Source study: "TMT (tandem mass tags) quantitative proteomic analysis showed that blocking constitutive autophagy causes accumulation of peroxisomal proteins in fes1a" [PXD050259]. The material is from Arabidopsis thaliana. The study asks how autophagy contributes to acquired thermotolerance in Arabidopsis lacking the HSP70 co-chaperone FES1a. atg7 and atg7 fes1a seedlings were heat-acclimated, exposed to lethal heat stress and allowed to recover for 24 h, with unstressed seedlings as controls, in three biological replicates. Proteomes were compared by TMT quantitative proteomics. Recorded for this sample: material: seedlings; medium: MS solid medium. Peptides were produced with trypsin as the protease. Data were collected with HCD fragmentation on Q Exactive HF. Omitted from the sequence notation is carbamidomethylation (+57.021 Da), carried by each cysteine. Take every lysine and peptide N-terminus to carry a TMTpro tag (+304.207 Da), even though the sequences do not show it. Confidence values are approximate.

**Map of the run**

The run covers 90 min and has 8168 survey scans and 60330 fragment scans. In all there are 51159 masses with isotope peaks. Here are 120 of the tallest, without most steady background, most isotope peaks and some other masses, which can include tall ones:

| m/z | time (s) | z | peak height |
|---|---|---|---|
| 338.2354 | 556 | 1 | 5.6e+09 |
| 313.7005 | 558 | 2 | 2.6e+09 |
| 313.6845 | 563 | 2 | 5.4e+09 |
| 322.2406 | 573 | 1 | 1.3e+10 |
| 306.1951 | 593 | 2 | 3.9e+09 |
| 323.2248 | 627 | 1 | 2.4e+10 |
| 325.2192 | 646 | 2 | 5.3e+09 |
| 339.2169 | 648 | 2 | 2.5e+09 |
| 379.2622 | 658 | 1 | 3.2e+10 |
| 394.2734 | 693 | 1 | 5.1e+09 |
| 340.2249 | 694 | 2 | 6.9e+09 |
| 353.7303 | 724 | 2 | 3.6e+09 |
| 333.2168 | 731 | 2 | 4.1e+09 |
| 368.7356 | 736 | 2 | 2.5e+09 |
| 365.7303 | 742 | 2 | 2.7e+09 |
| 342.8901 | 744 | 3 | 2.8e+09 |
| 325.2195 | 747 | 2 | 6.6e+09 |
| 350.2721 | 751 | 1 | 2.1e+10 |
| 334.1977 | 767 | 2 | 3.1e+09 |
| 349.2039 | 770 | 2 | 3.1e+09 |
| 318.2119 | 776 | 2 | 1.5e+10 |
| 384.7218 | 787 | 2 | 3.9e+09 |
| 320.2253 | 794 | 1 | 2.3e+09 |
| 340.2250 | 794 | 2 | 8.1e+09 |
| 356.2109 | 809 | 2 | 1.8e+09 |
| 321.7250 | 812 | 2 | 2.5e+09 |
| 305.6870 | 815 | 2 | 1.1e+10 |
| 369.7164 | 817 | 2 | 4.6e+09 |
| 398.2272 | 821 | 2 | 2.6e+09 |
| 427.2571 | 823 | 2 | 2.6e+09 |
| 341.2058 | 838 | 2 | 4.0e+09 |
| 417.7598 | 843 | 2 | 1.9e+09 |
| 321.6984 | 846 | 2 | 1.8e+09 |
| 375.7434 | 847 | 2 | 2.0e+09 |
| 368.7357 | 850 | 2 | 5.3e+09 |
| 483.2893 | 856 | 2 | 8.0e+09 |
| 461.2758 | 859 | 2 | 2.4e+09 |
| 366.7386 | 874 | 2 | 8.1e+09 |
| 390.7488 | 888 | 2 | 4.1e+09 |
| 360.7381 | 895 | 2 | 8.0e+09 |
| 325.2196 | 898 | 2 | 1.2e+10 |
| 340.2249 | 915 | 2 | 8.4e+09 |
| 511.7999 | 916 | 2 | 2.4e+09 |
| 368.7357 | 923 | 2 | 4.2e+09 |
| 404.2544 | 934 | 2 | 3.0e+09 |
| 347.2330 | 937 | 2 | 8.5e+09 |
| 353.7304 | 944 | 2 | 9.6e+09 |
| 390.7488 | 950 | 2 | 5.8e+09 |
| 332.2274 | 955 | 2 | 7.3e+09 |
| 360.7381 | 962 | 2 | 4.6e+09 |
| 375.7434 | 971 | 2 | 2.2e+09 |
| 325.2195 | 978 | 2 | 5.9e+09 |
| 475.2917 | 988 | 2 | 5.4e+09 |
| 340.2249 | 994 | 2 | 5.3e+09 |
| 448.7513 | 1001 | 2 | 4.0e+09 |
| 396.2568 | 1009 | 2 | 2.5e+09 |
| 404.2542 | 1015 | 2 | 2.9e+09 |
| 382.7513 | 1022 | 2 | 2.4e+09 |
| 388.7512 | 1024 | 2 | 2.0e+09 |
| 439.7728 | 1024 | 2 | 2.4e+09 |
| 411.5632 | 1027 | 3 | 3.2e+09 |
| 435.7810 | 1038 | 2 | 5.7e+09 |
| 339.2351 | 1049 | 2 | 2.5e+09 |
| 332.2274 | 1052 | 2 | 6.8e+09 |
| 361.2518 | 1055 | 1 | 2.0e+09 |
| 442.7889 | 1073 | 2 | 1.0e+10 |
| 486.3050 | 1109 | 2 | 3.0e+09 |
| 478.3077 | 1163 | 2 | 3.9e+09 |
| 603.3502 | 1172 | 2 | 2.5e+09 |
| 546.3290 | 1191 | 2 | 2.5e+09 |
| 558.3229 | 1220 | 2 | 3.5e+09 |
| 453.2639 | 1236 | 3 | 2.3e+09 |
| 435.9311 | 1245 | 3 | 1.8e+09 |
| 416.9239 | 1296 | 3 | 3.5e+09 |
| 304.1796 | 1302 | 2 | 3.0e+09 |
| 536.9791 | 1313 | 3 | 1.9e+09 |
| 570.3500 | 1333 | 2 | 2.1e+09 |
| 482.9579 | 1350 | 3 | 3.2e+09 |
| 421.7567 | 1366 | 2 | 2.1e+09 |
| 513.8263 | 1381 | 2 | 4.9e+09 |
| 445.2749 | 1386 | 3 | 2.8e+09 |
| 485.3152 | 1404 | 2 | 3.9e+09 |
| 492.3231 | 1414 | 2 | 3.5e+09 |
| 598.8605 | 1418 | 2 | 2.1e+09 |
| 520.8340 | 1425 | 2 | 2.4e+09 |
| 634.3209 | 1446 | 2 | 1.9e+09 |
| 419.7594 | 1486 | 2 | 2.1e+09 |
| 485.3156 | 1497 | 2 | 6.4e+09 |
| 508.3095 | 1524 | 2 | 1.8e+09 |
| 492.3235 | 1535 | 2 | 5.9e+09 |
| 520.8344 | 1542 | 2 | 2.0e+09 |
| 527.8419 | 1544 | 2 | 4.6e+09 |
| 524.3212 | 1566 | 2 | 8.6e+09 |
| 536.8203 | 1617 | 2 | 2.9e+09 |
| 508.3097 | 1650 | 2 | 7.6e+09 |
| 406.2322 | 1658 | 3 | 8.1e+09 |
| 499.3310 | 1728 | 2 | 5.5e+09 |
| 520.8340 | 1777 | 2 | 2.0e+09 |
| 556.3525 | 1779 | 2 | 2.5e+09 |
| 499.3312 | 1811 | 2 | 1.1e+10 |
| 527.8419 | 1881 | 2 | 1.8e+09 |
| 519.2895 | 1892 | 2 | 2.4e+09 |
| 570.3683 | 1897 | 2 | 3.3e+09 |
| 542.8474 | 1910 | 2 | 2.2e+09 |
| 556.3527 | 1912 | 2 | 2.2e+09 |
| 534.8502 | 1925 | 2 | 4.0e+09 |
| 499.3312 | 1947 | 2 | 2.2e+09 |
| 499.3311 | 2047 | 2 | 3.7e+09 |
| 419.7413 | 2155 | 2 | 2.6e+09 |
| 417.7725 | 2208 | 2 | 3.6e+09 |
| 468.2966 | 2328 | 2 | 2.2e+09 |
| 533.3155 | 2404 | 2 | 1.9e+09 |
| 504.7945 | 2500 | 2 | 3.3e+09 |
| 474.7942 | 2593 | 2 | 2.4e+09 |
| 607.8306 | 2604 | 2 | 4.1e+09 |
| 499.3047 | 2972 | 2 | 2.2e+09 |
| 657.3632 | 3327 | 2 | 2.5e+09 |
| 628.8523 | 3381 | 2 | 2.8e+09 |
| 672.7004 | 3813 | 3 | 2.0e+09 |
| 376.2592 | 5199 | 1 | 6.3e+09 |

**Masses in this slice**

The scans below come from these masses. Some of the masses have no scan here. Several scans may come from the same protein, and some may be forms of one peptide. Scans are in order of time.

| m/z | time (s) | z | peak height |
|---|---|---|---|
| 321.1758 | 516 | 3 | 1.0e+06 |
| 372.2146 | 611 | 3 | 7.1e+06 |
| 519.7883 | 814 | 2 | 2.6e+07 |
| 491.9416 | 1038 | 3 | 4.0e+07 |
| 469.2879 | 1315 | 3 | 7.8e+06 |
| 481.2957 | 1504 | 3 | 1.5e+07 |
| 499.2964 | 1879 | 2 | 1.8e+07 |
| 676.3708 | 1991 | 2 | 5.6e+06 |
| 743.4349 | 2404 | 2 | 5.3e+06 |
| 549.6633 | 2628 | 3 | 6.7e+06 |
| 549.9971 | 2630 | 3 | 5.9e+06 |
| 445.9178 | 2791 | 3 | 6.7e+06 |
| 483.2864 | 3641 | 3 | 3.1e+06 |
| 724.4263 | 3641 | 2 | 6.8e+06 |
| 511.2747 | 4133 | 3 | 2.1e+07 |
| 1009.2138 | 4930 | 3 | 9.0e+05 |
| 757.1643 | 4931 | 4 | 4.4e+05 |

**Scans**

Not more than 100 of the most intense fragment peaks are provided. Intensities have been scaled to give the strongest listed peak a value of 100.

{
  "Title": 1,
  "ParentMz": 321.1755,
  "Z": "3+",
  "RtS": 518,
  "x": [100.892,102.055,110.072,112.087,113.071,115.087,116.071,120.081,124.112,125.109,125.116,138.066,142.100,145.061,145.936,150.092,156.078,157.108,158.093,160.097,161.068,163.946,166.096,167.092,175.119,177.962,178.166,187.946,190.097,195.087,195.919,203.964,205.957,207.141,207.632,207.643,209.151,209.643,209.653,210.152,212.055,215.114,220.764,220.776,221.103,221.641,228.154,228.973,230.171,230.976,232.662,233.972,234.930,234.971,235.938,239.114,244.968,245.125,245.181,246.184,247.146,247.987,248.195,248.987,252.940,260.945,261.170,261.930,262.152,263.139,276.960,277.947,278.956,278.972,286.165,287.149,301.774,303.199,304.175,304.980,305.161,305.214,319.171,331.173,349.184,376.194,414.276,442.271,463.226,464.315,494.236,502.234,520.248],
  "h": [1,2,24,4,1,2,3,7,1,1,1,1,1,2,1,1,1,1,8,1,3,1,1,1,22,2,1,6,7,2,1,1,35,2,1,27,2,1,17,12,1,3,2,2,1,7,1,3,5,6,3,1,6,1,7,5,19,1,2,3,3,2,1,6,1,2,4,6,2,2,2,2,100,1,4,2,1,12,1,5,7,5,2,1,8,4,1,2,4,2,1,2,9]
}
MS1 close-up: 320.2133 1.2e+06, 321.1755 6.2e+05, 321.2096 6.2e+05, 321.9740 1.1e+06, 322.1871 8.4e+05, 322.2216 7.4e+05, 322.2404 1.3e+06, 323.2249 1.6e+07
Assignments: 175.12 = y1; 319.17 = y3; 376.19 = y4; 463.23 = y5; 520.25 = y6; 442.27 = b1; 221.64 = b1++; 157.11 = y1-H2O; 158.09 = y1-NH3; 215.11 = y2-NH3; 502.23 = y6-H2O; 414.28 = a1; 110.07 = imm. H; 112.09 = imm. R-NH3; 305.21 = tag ion
ID: HGSGSGR
Estimated probability: 98%
Other candidates: none found

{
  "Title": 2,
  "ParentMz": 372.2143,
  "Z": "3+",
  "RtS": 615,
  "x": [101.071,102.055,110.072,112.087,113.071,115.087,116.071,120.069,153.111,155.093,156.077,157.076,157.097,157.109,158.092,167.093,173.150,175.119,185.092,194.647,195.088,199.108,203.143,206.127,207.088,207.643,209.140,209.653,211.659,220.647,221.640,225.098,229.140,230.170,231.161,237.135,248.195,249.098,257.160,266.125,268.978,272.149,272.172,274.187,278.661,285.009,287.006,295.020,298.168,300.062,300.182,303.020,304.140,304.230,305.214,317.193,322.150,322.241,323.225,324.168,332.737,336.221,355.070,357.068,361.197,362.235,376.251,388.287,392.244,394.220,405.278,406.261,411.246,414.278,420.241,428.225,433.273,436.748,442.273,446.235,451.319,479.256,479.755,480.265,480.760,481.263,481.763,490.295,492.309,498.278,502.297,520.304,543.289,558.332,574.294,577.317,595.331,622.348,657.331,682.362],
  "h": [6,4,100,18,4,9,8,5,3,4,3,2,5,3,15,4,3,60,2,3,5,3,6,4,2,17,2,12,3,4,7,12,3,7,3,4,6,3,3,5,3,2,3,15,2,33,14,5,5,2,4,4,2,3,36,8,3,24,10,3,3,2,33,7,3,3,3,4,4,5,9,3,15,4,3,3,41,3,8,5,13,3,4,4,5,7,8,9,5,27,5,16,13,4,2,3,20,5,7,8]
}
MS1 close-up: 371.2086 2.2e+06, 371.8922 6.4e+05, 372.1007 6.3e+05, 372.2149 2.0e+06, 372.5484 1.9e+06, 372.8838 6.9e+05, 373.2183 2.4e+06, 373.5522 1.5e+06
Assignments: 175.12 = y1; 274.19 = y2; 411.25 = y3; 206.13 = y3++; 498.28 = y4; 595.33 = y5; 298.17 = y5++; 682.36 = y6; 433.27 = b1; 520.30 = b2; 157.11 = y1-H2O; 158.09 = y1-NH3; 257.16 = y2-NH3; 394.22 = y3-NH3; 480.27 = y4-H2O; 577.32 = y5-H2O; 502.30 = b2-H2O; 405.28 = a1; 492.31 = a2; 157.10 = int SP-CO; 185.09 = int SP; 207.09 = int SH-H2O; 209.14 = int HV-CO; 225.10 = int SH; 237.14 = int HV; 304.14 = int PSH-H2O; 322.15 = int PSH; 324.17 = int SHV; 101.07 = imm. Q; 110.07 = imm. H; 112.09 = imm. R-NH3; 305.21 = tag ion
ID: QSPSHVR
Estimated probability: 99%
Other candidates: none found

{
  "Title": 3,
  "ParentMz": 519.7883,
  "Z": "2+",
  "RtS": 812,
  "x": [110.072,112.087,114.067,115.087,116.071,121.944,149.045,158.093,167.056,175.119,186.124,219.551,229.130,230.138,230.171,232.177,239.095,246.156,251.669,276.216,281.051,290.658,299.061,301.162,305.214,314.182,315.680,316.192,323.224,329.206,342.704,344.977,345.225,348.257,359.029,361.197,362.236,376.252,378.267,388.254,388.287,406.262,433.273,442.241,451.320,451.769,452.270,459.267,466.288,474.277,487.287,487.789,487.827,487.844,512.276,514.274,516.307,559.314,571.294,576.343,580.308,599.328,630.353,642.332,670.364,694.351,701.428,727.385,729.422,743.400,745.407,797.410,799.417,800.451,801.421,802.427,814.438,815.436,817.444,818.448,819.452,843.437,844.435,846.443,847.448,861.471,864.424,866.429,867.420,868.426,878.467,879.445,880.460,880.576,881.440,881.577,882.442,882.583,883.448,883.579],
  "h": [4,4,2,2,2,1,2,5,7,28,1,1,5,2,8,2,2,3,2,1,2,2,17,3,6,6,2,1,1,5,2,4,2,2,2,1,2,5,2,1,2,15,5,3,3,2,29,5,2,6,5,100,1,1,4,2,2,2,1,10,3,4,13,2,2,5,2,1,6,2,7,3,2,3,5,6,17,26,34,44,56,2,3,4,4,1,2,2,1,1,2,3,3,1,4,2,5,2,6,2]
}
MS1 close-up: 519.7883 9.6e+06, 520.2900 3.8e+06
Assignments: 175.12 = y1; 246.16 = y2; 345.23 = y3; 459.27 = y4; 230.14 = y4++; 376.25 = b1; 433.27 = b2; 580.31 = b3; 694.35 = b4; 158.09 = y1-NH3; 229.13 = y2-NH3; 442.24 = y4-NH3; 599.33 = y6-CH4SO; 516.31 = b3-CH4SO; 630.35 = b4-CH4SO; 729.42 = b5-CH4SO; 846.44 = b6-H2O; 348.26 = a1; 487.79 = prec-CH4SO++; 112.09 = imm. R-NH3; 305.21 = tag ion; 847.45 = b6-H2O iso1
ID: AGM[+15.9949]NVAR
Estimated probability: 90%
Other candidates: none found

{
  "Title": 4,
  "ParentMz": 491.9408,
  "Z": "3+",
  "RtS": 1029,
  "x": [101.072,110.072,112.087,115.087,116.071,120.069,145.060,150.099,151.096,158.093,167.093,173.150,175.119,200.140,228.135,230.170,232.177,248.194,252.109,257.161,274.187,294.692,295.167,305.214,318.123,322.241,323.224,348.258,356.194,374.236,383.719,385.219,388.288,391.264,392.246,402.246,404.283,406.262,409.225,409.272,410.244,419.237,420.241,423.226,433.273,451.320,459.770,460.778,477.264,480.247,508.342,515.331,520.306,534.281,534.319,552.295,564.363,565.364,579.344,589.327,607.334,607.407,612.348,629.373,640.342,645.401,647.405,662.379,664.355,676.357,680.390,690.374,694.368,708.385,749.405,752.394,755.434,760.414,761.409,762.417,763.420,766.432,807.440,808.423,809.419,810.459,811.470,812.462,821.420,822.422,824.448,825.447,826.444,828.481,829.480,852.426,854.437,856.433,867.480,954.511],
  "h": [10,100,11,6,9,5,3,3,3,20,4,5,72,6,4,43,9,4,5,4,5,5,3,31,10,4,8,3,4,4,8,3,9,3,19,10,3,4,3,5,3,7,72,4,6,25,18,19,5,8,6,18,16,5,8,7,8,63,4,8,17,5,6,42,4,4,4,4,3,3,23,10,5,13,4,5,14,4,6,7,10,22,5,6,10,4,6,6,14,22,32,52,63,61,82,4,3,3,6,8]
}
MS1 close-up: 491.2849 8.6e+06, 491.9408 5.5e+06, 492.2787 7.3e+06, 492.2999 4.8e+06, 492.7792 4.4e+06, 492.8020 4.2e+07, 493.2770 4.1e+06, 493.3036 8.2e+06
Assignments: 175.12 = y1; 274.19 = y2; 402.25 = y3; 515.33 = y4; 629.37 = y5; 766.43 = y6; 383.72 = y6++; 867.48 = y7; 954.51 = y8; 392.25 = b1; 520.31 = b2; 607.33 = b3; 708.39 = b4; 423.23 = b5++; 480.25 = b6++; 158.09 = y1-NH3; 257.16 = y2-NH3; 385.22 = y3-NH3; 612.35 = y5-NH3; 749.41 = y6-NH3; 589.33 = b3-H2O; 690.37 = b4-H2O; 579.34 = a3; 680.39 = a4; 356.19 = int NIQ; 101.07 = imm. Q; 110.07 = imm. H; 112.09 = imm. R-NH3; 305.21 = tag ion
ID: SQSTHNIQVR
Estimated probability: 99%
Other candidates: none found

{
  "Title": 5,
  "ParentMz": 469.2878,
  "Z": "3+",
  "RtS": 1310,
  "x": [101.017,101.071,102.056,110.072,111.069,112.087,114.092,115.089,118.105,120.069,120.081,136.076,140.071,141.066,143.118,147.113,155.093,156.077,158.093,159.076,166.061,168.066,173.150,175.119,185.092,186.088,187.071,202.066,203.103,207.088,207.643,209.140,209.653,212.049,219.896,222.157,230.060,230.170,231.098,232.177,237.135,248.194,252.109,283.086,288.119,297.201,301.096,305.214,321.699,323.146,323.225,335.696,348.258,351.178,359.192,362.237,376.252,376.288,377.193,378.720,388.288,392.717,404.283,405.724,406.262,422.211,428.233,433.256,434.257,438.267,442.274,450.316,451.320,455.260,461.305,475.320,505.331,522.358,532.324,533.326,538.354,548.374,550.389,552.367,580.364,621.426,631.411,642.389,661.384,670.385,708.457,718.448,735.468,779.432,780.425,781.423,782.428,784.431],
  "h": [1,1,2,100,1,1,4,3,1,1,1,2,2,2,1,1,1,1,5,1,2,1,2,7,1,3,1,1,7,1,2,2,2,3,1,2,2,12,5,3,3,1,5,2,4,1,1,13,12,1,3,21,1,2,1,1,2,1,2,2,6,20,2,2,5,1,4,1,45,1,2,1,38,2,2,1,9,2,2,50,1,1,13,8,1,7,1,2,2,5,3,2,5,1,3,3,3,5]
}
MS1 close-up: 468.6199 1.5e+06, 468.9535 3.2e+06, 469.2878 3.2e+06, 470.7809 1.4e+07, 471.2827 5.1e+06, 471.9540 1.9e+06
Assignments: 451.32 = y1; 550.39 = y2; 621.43 = y3; 735.47 = y4; 434.26 = b1; 533.33 = b2; 670.39 = b3; 335.70 = b3++; 784.43 = b4; 392.72 = b4++; 428.23 = b5++; 718.45 = y4-NH3; 406.26 = a1; 505.33 = a2; 642.39 = a3; 158.09 = int NA-CO; 186.09 = int NA; 209.14 = int VH-CO; 237.14 = int VH; 252.11 = int HN; 323.15 = int HNA; 351.18 = int VHN; 102.06 = imm. E; 110.07 = imm. H; 305.21 = tag ion
ID: EVHNAVK at M+1
Estimated probability: 98%
Other candidates: none found

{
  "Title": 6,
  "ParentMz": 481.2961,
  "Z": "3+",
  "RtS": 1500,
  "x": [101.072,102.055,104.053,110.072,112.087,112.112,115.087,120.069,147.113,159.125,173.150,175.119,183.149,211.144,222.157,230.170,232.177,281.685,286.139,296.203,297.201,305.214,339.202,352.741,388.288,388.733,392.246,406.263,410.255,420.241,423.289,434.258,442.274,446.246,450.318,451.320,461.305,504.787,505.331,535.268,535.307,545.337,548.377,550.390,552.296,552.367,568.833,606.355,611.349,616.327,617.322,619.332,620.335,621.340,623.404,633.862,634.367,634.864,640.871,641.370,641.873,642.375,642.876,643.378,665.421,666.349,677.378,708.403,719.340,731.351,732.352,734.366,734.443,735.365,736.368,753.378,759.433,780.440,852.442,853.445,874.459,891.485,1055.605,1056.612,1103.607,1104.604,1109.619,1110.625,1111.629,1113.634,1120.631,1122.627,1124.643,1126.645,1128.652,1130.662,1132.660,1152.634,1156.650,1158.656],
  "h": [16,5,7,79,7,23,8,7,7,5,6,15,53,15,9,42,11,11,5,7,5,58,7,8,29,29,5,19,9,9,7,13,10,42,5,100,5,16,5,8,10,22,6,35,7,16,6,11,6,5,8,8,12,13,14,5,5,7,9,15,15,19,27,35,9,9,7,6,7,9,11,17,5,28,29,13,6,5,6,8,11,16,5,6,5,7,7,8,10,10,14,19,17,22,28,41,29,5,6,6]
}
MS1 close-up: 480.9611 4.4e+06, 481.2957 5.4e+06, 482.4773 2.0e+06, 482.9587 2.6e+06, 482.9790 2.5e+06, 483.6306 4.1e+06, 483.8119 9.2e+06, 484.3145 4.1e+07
Assignments: 451.32 = y1; 550.39 = y2; 665.42 = y3; 780.44 = y4; 406.26 = b1; 281.69 = b2++; 388.73 = b4++; 891.49 = b5; 446.25 = b5++; 545.34 = b2-NH3; 759.43 = b4-NH3; 874.46 = b5-NH3; 112.09 = imm. R-NH3; 305.21 = tag ion
ID: TRVDDVK at M+1
Estimated probability: 99%
Other candidates: none found

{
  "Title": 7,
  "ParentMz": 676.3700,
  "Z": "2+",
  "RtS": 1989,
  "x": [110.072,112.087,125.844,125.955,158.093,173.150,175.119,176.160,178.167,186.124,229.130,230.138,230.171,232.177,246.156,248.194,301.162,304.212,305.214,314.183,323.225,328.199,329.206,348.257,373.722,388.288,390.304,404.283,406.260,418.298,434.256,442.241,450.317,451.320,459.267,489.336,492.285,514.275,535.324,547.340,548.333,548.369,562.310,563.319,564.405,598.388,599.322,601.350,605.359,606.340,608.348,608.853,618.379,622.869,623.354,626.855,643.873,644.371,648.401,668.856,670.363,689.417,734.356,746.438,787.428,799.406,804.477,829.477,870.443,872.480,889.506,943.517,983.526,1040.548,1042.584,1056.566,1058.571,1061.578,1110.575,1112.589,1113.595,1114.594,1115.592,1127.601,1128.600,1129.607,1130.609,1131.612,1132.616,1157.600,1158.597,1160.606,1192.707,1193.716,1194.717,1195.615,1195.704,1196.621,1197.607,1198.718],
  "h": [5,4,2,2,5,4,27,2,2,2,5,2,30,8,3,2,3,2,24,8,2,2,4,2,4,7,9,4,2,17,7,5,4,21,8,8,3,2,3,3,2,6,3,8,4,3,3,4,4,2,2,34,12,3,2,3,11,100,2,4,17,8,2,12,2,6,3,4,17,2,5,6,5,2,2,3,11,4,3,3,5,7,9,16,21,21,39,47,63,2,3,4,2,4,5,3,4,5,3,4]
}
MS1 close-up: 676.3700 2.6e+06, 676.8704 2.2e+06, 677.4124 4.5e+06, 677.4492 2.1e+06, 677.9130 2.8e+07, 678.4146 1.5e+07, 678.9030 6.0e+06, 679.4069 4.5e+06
Relative to scan 3, this peptide measures about 313.16 Da heavier. Shared peaks include that scan's y1, y2 and y4. Shifted by that mass: scan 3's b1 to 689.42 (b4 here), b2 to 746.44 (b5 here).
Assignments: 175.12 = y1; 246.16 = y2; 459.27 = y4; 734.36 = y7; 418.30 = b1; 489.34 = b2; 618.38 = b3; 689.42 = b4; 746.44 = b5; 158.09 = y1-NH3; 229.13 = y2-NH3; 328.20 = y3-NH3; 442.24 = y4-NH3; 599.32 = y6-CH4SO; 670.36 = y7-CH4SO; 799.41 = y8-CH4SO; 870.44 = y9-CH4SO; 829.48 = b6-CH4SO; 943.52 = b7-CH4SO; 1042.58 = b8-CH4SO; 390.30 = a1; 644.37 = prec-CH4SO++; 112.09 = imm. R-NH3; 305.21 = tag ion
ID: LAEAGM[+15.9949]NVAR
Estimated probability: 90%
Other candidates: none found

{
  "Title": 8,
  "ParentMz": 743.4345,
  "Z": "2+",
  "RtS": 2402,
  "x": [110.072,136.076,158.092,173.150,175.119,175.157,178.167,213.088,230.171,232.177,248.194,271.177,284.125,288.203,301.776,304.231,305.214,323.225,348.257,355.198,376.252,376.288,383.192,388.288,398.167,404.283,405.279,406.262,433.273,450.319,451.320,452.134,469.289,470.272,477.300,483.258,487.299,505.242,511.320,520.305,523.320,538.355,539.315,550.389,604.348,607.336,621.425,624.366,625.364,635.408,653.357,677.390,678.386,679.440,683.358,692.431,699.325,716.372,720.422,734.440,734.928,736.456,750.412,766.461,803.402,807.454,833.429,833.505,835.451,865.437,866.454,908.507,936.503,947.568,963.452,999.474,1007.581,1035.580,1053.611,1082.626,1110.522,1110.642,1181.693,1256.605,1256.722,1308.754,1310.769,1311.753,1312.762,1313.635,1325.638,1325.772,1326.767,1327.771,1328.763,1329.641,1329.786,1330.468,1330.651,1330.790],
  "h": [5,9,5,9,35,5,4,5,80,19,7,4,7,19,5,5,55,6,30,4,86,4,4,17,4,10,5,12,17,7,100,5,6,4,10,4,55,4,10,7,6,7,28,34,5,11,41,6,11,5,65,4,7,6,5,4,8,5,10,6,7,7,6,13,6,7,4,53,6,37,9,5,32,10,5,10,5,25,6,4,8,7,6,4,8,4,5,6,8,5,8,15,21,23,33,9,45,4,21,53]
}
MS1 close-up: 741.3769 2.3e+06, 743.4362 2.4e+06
Assignments: 451.32 = y1; 550.39 = y2; 621.43 = y3; 736.46 = y4; 833.51 = y5; 376.25 = b1; 539.32 = b2; 653.36 = b3; 750.41 = b4; 865.44 = b5; 348.26 = a1; 511.32 = a2; 625.36 = a3; 284.13 = int PDA; 383.19 = int PDAV; 398.17 = int NPDA; 136.08 = imm. Y; 305.21 = tag ion
ID: AYNPDAVK
Estimated probability: 90%
Other candidates: none found

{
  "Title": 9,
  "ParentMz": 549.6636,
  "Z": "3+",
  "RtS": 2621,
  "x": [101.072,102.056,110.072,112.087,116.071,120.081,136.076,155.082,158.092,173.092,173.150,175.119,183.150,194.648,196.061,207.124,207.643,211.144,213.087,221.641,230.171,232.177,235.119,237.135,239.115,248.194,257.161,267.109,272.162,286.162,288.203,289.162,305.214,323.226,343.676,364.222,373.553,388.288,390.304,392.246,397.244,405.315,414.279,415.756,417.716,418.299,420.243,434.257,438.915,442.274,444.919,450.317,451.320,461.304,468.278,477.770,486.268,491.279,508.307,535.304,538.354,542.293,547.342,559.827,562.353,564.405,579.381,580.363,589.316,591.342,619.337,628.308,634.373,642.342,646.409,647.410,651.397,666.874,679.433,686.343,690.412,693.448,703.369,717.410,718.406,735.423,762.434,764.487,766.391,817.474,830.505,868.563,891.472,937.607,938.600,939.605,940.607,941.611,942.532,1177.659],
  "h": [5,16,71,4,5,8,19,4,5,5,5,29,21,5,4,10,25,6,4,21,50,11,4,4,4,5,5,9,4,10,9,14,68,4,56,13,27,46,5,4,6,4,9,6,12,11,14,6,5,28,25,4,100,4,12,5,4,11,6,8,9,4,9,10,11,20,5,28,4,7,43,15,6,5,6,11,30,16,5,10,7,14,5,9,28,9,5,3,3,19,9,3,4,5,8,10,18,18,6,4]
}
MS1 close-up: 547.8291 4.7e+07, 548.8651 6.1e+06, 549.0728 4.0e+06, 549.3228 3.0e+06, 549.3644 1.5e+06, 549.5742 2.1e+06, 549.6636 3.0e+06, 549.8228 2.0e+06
Assignments: 451.32 = y1; 564.41 = y2; 693.45 = y3; 830.51 = y4; 415.76 = y4++; 420.24 = b1; 491.28 = b2; 619.34 = b3; 718.41 = b4; 817.47 = b5; 477.77 = b6++; 542.29 = b7++; 392.25 = a1; 591.34 = a3; 690.41 = a4; 101.07 = imm. Q; 102.06 = imm. E; 110.07 = imm. H; 305.21 = tag ion
ID: DAQVVHELK
Estimated probability: 99%
Other candidates: none found

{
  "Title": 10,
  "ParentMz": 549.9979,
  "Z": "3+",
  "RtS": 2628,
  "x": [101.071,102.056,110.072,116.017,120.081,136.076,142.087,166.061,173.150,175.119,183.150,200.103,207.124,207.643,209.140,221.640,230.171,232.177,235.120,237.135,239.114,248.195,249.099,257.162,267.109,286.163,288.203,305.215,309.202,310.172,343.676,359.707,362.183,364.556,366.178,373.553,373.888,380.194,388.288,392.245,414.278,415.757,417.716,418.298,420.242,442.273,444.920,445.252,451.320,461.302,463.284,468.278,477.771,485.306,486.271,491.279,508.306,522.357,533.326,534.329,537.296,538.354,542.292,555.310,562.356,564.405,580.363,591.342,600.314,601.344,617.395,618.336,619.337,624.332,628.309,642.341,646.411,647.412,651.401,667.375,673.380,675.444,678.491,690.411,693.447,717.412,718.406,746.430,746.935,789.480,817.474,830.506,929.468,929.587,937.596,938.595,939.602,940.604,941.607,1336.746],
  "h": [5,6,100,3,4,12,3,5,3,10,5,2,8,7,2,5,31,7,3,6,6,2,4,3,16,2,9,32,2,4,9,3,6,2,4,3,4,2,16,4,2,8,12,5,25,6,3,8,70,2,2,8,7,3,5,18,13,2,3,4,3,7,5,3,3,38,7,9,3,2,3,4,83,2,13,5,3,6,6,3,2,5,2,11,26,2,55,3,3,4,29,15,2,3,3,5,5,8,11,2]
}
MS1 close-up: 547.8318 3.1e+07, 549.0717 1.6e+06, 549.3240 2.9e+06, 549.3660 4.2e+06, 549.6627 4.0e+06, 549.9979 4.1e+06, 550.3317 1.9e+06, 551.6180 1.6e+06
Assignments: 451.32 = y1; 564.41 = y2; 693.45 = y3; 830.51 = y4; 415.76 = y4++; 420.24 = b1; 491.28 = b2; 619.34 = b3; 718.41 = b4; 817.47 = b5; 477.77 = b6++; 542.29 = b7++; 392.25 = a1; 463.28 = a2; 591.34 = a3; 690.41 = a4; 789.48 = a5; 200.10 = int AQ; 209.14 = int VH-CO; 237.14 = int VH; 239.11 = int HE-CO; 249.10 = int HE-H2O; 267.11 = int HE; 362.18 = int HEL-H2O; 366.18 = int VHE; 380.19 = int HEL; 101.07 = imm. Q; 102.06 = imm. E; 110.07 = imm. H; 305.22 = tag ion
ID: DAQVVHELK at M+1
Estimated probability: 99%
Other candidates: none found

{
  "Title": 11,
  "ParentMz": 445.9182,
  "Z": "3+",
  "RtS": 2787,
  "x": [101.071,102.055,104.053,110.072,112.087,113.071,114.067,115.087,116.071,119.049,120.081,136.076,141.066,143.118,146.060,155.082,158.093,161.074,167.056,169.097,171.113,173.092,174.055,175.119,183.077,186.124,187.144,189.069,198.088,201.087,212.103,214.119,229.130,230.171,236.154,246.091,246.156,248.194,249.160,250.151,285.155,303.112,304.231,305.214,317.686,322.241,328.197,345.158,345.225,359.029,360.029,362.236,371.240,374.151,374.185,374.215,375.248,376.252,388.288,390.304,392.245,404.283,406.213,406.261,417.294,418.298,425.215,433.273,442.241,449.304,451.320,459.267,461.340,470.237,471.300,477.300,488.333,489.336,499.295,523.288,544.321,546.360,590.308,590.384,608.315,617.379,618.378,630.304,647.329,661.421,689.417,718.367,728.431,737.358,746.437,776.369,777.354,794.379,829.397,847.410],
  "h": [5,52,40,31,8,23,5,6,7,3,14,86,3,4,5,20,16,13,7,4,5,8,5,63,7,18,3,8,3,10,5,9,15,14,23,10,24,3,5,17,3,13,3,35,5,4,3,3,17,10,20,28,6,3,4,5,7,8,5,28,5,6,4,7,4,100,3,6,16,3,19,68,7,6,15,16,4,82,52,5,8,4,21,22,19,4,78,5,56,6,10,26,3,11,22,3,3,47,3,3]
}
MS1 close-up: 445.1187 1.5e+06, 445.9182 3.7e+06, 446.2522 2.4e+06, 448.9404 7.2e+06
Compared with scan 7, this peptide measures about 15.99 Da lighter. The peaks in common include scan 7's b1, b2, b3, b4, b5, y1, y2 and y4. Shifted by that mass: that scan's y7 to 718.37.
Assignments: 175.12 = y1; 246.16 = y2; 345.23 = y3; 459.27 = y4; 590.31 = y5; 647.33 = y6; 718.37 = y7; 847.41 = y8; 418.30 = b1; 489.34 = b2; 618.38 = b3; 689.42 = b4; 746.44 = b5; 158.09 = y1-NH3; 229.13 = y2-NH3; 328.20 = y3-NH3; 442.24 = y4-NH3; 630.30 = y6-NH3; 829.40 = y8-H2O; 728.43 = b5-H2O; 390.30 = a1; 461.34 = a2; 590.38 = a3; 661.42 = a4; 143.12 = int VA-CO; 161.07 = int GM-CO; 171.11 = int VA; 173.09 = int AE-CO; 183.08 = int AE-H2O; 186.12 = int NV-CO; 189.07 = int GM; 201.09 = int AE; 214.12 = int NV; 246.09 = int MN; 285.16 = int NVA; 303.11 = int GMN; 345.16 = int MNV; 374.15 = int AGMN; 102.06 = imm. E; 104.05 = imm. M; 112.09 = imm. R-NH3; 305.21 = tag ion
ID: LAEAGMNVAR
Estimated probability: 99%
Other candidates: none found

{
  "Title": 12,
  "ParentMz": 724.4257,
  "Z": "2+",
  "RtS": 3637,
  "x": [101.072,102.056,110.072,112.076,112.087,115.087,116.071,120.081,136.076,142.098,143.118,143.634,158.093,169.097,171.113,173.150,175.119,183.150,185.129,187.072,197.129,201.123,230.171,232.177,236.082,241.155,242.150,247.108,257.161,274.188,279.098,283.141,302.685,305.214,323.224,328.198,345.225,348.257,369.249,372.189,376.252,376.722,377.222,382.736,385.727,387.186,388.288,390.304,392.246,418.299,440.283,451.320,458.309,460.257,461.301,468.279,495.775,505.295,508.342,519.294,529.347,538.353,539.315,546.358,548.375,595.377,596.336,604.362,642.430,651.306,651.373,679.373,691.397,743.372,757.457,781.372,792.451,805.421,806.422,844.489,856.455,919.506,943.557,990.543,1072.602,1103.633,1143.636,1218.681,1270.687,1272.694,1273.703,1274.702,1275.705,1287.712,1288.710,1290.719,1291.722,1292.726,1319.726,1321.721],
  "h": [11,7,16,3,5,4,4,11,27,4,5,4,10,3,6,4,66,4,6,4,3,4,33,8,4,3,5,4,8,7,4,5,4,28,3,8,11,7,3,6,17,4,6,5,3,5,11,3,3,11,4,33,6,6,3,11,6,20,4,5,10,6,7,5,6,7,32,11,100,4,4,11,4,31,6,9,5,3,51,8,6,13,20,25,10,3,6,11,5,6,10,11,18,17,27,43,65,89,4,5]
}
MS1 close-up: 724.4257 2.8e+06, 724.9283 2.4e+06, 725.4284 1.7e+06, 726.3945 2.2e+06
Assignments: 175.12 = y1; 274.19 = y2; 345.23 = y3; 458.31 = y4; 529.35 = y5; 642.43 = y6; 757.46 = y7; 844.49 = y8; 943.56 = y9; 1072.60 = y10; 376.25 = b1; 505.30 = b2; 604.36 = b3; 691.40 = b4; 806.42 = b5; 919.51 = b6; 990.54 = b7; 1103.63 = b8; 158.09 = y1-NH3; 257.16 = y2-NH3; 328.20 = y3-NH3; 348.26 = a1; 369.25 = int IAIA; 387.19 = int SDIA; 102.06 = imm. E; 112.09 = imm. R-NH3; 305.21 = tag ion
ID: AEVSDIAIAVR
Estimated probability: 99%
Other candidates: none found

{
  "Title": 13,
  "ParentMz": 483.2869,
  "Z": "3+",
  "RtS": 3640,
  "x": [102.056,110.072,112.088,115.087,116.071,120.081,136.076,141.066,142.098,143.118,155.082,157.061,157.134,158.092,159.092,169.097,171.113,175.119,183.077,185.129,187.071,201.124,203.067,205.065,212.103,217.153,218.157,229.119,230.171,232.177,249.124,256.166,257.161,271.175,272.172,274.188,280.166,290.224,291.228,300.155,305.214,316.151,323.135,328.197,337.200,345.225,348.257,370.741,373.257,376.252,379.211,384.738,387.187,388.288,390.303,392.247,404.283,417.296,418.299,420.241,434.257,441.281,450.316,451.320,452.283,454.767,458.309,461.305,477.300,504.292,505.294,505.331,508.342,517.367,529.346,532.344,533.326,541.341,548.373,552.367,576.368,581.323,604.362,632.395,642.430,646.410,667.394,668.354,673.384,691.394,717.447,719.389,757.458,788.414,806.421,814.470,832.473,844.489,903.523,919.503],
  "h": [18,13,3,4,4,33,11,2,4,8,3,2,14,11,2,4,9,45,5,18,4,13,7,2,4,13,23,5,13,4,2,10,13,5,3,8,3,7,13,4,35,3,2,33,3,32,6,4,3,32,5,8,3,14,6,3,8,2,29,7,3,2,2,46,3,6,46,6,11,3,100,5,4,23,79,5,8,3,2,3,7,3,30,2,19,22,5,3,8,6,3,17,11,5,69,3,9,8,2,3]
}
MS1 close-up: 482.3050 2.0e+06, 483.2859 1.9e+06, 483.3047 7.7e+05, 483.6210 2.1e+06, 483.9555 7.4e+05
The same neutral mass as scan 12, in a different charge state and at about the same time. Shared peaks include that scan's y1, y2, y3, y4, y5, y6, y7 and y8.
Assignments: 175.12 = y1; 274.19 = y2; 345.23 = y3; 458.31 = y4; 529.35 = y5; 642.43 = y6; 757.46 = y7; 844.49 = y8; 376.25 = b1; 505.29 = b2; 604.36 = b3; 691.39 = b4; 806.42 = b5; 919.50 = b6; 158.09 = y1-NH3; 257.16 = y2-NH3; 328.20 = y3-NH3; 441.28 = y4-NH3; 673.38 = b4-H2O; 788.41 = b5-H2O; 348.26 = a1; 477.30 = a2; 576.37 = a3; 143.12 = int AV-CO; 157.13 = int IA-CO; 171.11 = int AV; 185.13 = int IA; 201.12 = int EV-CO; 203.07 = int SD; 229.12 = int EV; 256.17 = int AIA; 300.16 = int DIA; 316.15 = int EVS; 387.19 = int SDIA; 102.06 = imm. E; 112.09 = imm. R-NH3; 305.21 = tag ion
ID: AEVSDIAIAVR
Estimated probability: 99%
Other candidates: none found

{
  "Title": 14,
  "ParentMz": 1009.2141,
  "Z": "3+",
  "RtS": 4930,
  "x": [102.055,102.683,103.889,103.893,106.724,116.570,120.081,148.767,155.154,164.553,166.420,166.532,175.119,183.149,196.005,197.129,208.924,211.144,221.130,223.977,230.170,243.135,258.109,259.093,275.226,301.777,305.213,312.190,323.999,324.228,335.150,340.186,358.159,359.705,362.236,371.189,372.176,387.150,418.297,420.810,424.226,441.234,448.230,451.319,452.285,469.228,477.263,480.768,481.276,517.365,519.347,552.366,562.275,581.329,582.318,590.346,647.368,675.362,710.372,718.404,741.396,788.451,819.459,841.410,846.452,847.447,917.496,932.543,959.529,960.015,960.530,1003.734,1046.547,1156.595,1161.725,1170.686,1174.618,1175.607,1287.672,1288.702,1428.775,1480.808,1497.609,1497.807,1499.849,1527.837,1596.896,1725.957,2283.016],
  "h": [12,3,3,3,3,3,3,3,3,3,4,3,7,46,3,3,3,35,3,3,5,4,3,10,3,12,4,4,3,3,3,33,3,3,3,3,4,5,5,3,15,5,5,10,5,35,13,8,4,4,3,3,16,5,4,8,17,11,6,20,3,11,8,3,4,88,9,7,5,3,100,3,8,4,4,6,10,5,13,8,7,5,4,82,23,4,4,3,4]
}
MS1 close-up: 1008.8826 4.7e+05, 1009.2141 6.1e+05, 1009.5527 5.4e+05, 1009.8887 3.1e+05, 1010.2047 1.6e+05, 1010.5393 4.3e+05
Assignments: 175.12 = y1; 335.15 = y2; 448.23 = y3; 562.28 = y4; 675.36 = y5; 788.45 = y6; 917.50 = y7; 1287.67 = y10; 1497.81 = y12; 362.24 = b1; 477.26 = b2; 590.35 = b3; 647.37 = b4; 718.40 = b5; 847.45 = b6; 960.53 = b7; 1527.84 = b12; 932.54 = a7; 183.15 = int LP-CO; 197.13 = int VP; 211.14 = int LP; 243.14 = int EL; 258.11 = int QE; 259.09 = int EE; 324.23 = int LPI; 340.19 = int ELP; 358.16 = int EEV; 372.18 = int IEE; 387.15 = int QEE; 452.29 = int PILQ; 469.23 = int PIEE; 581.33 = int PILQE; 710.37 = int PILQEE; 102.06 = imm. E; 305.21 = tag ion
ID: GDLGAELPIEEVPILQEEIINLCR at M+1
Estimated probability: 99%
Other candidates: none found

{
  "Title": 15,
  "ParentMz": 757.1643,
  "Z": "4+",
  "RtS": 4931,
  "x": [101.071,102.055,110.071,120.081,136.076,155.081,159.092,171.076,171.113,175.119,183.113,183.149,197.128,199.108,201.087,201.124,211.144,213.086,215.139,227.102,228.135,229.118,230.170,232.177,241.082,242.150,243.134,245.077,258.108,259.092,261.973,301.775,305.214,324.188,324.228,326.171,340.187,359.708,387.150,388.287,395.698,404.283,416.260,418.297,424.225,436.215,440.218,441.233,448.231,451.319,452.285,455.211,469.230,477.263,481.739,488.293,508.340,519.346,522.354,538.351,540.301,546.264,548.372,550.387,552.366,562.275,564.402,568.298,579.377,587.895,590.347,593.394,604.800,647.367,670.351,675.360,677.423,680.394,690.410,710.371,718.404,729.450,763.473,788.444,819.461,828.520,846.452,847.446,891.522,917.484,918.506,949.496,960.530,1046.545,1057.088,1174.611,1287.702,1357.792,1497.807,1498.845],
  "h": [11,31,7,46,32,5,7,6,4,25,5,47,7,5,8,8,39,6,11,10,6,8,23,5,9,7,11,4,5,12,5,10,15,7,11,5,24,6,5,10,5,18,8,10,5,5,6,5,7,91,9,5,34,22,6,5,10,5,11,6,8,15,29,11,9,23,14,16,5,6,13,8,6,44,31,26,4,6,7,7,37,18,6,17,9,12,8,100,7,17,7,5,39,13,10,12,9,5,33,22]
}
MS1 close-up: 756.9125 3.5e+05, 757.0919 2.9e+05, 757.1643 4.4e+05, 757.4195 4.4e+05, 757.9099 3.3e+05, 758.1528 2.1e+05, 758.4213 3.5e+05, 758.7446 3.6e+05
Assignments: 175.12 = y1; 448.23 = y3; 562.28 = y4; 675.36 = y5; 788.44 = y6; 917.48 = y7; 1497.81 = y12; 477.26 = b2; 590.35 = b3; 647.37 = b4; 718.40 = b5; 847.45 = b6; 960.53 = b7; 690.41 = a5; 242.15 = int LGA; 258.11 = int GAE; 324.23 = int LPI; 326.17 = int EVP; 340.19 = int ELP; 387.15 = int QEE; 452.29 = int PILQ; 455.21 = int EEVP; 469.23 = int PIEE; 568.30 = int PIEEV; 710.37 = int PILQEE; 101.07 = imm. Q; 102.06 = imm. E; 305.21 = tag ion
ID: GDLGAELPIEEVPILQEEIINLCR at M+1
Estimated probability: 99%
Other candidates: none found

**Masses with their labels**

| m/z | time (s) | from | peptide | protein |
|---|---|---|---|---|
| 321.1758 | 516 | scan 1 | HGSGSGR | HRNR of Homo sapiens, a contaminant |
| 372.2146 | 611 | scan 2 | QSPSHVR | HRNR of Homo sapiens, a contaminant |
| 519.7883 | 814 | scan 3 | AGM[+15.9949]NVAR | PKP2 (or a close relative) |
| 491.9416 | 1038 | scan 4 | SQSTHNIQVR | PKP2 |
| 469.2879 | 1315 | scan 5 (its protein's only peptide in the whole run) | EVHNAVK at M+1 | FDM1 (or a close relative) (rests on one peptide) |
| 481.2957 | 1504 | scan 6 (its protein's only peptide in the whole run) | TRVDDVK at M+1 | At1g17490/F1L3_4 (Q9LNQ6) (rests on one peptide) |
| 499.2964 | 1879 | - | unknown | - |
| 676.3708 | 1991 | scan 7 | LAEAGM[+15.9949]NVAR | PKP2 (or a close relative) |
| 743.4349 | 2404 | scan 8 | AYNPDAVK | - |
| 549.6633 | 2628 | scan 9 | DAQVVHELK | PKP2 |
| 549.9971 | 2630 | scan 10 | DAQVVHELK at M+1 | PKP2 |
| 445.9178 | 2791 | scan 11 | LAEAGMNVAR | PKP2 (or a close relative) |
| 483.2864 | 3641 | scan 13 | AEVSDIAIAVR | PKP2 (or a close relative) |
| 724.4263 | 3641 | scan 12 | AEVSDIAIAVR | PKP2 (or a close relative) |
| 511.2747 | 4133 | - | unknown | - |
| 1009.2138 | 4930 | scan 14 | GDLGAELPIEEVPILQEEIINLCR at M+1 | PKP2 |
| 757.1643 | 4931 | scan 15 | GDLGAELPIEEVPILQEEIINLCR at M+1 | PKP2 |

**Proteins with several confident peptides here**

- Scans 1 and 2: 2 peptides of Hornerin (HRNR, Q86YZ3, Homo sapiens), a common contaminant. These scans cover residues 305-311 and 909-915 of its 2850 residues.
- Scans 3, 4, 7, 9, 10, 11, 12, 13, 14 and 15: 6 peptides of Plastidial pyruvate kinase 2 (PKP2, Q9FLW9). These scans cover residues 131-140, 302-310, 350-373, 398-408 and 568-577 of its 579 residues. 3 of the peptides could also come from a close relative.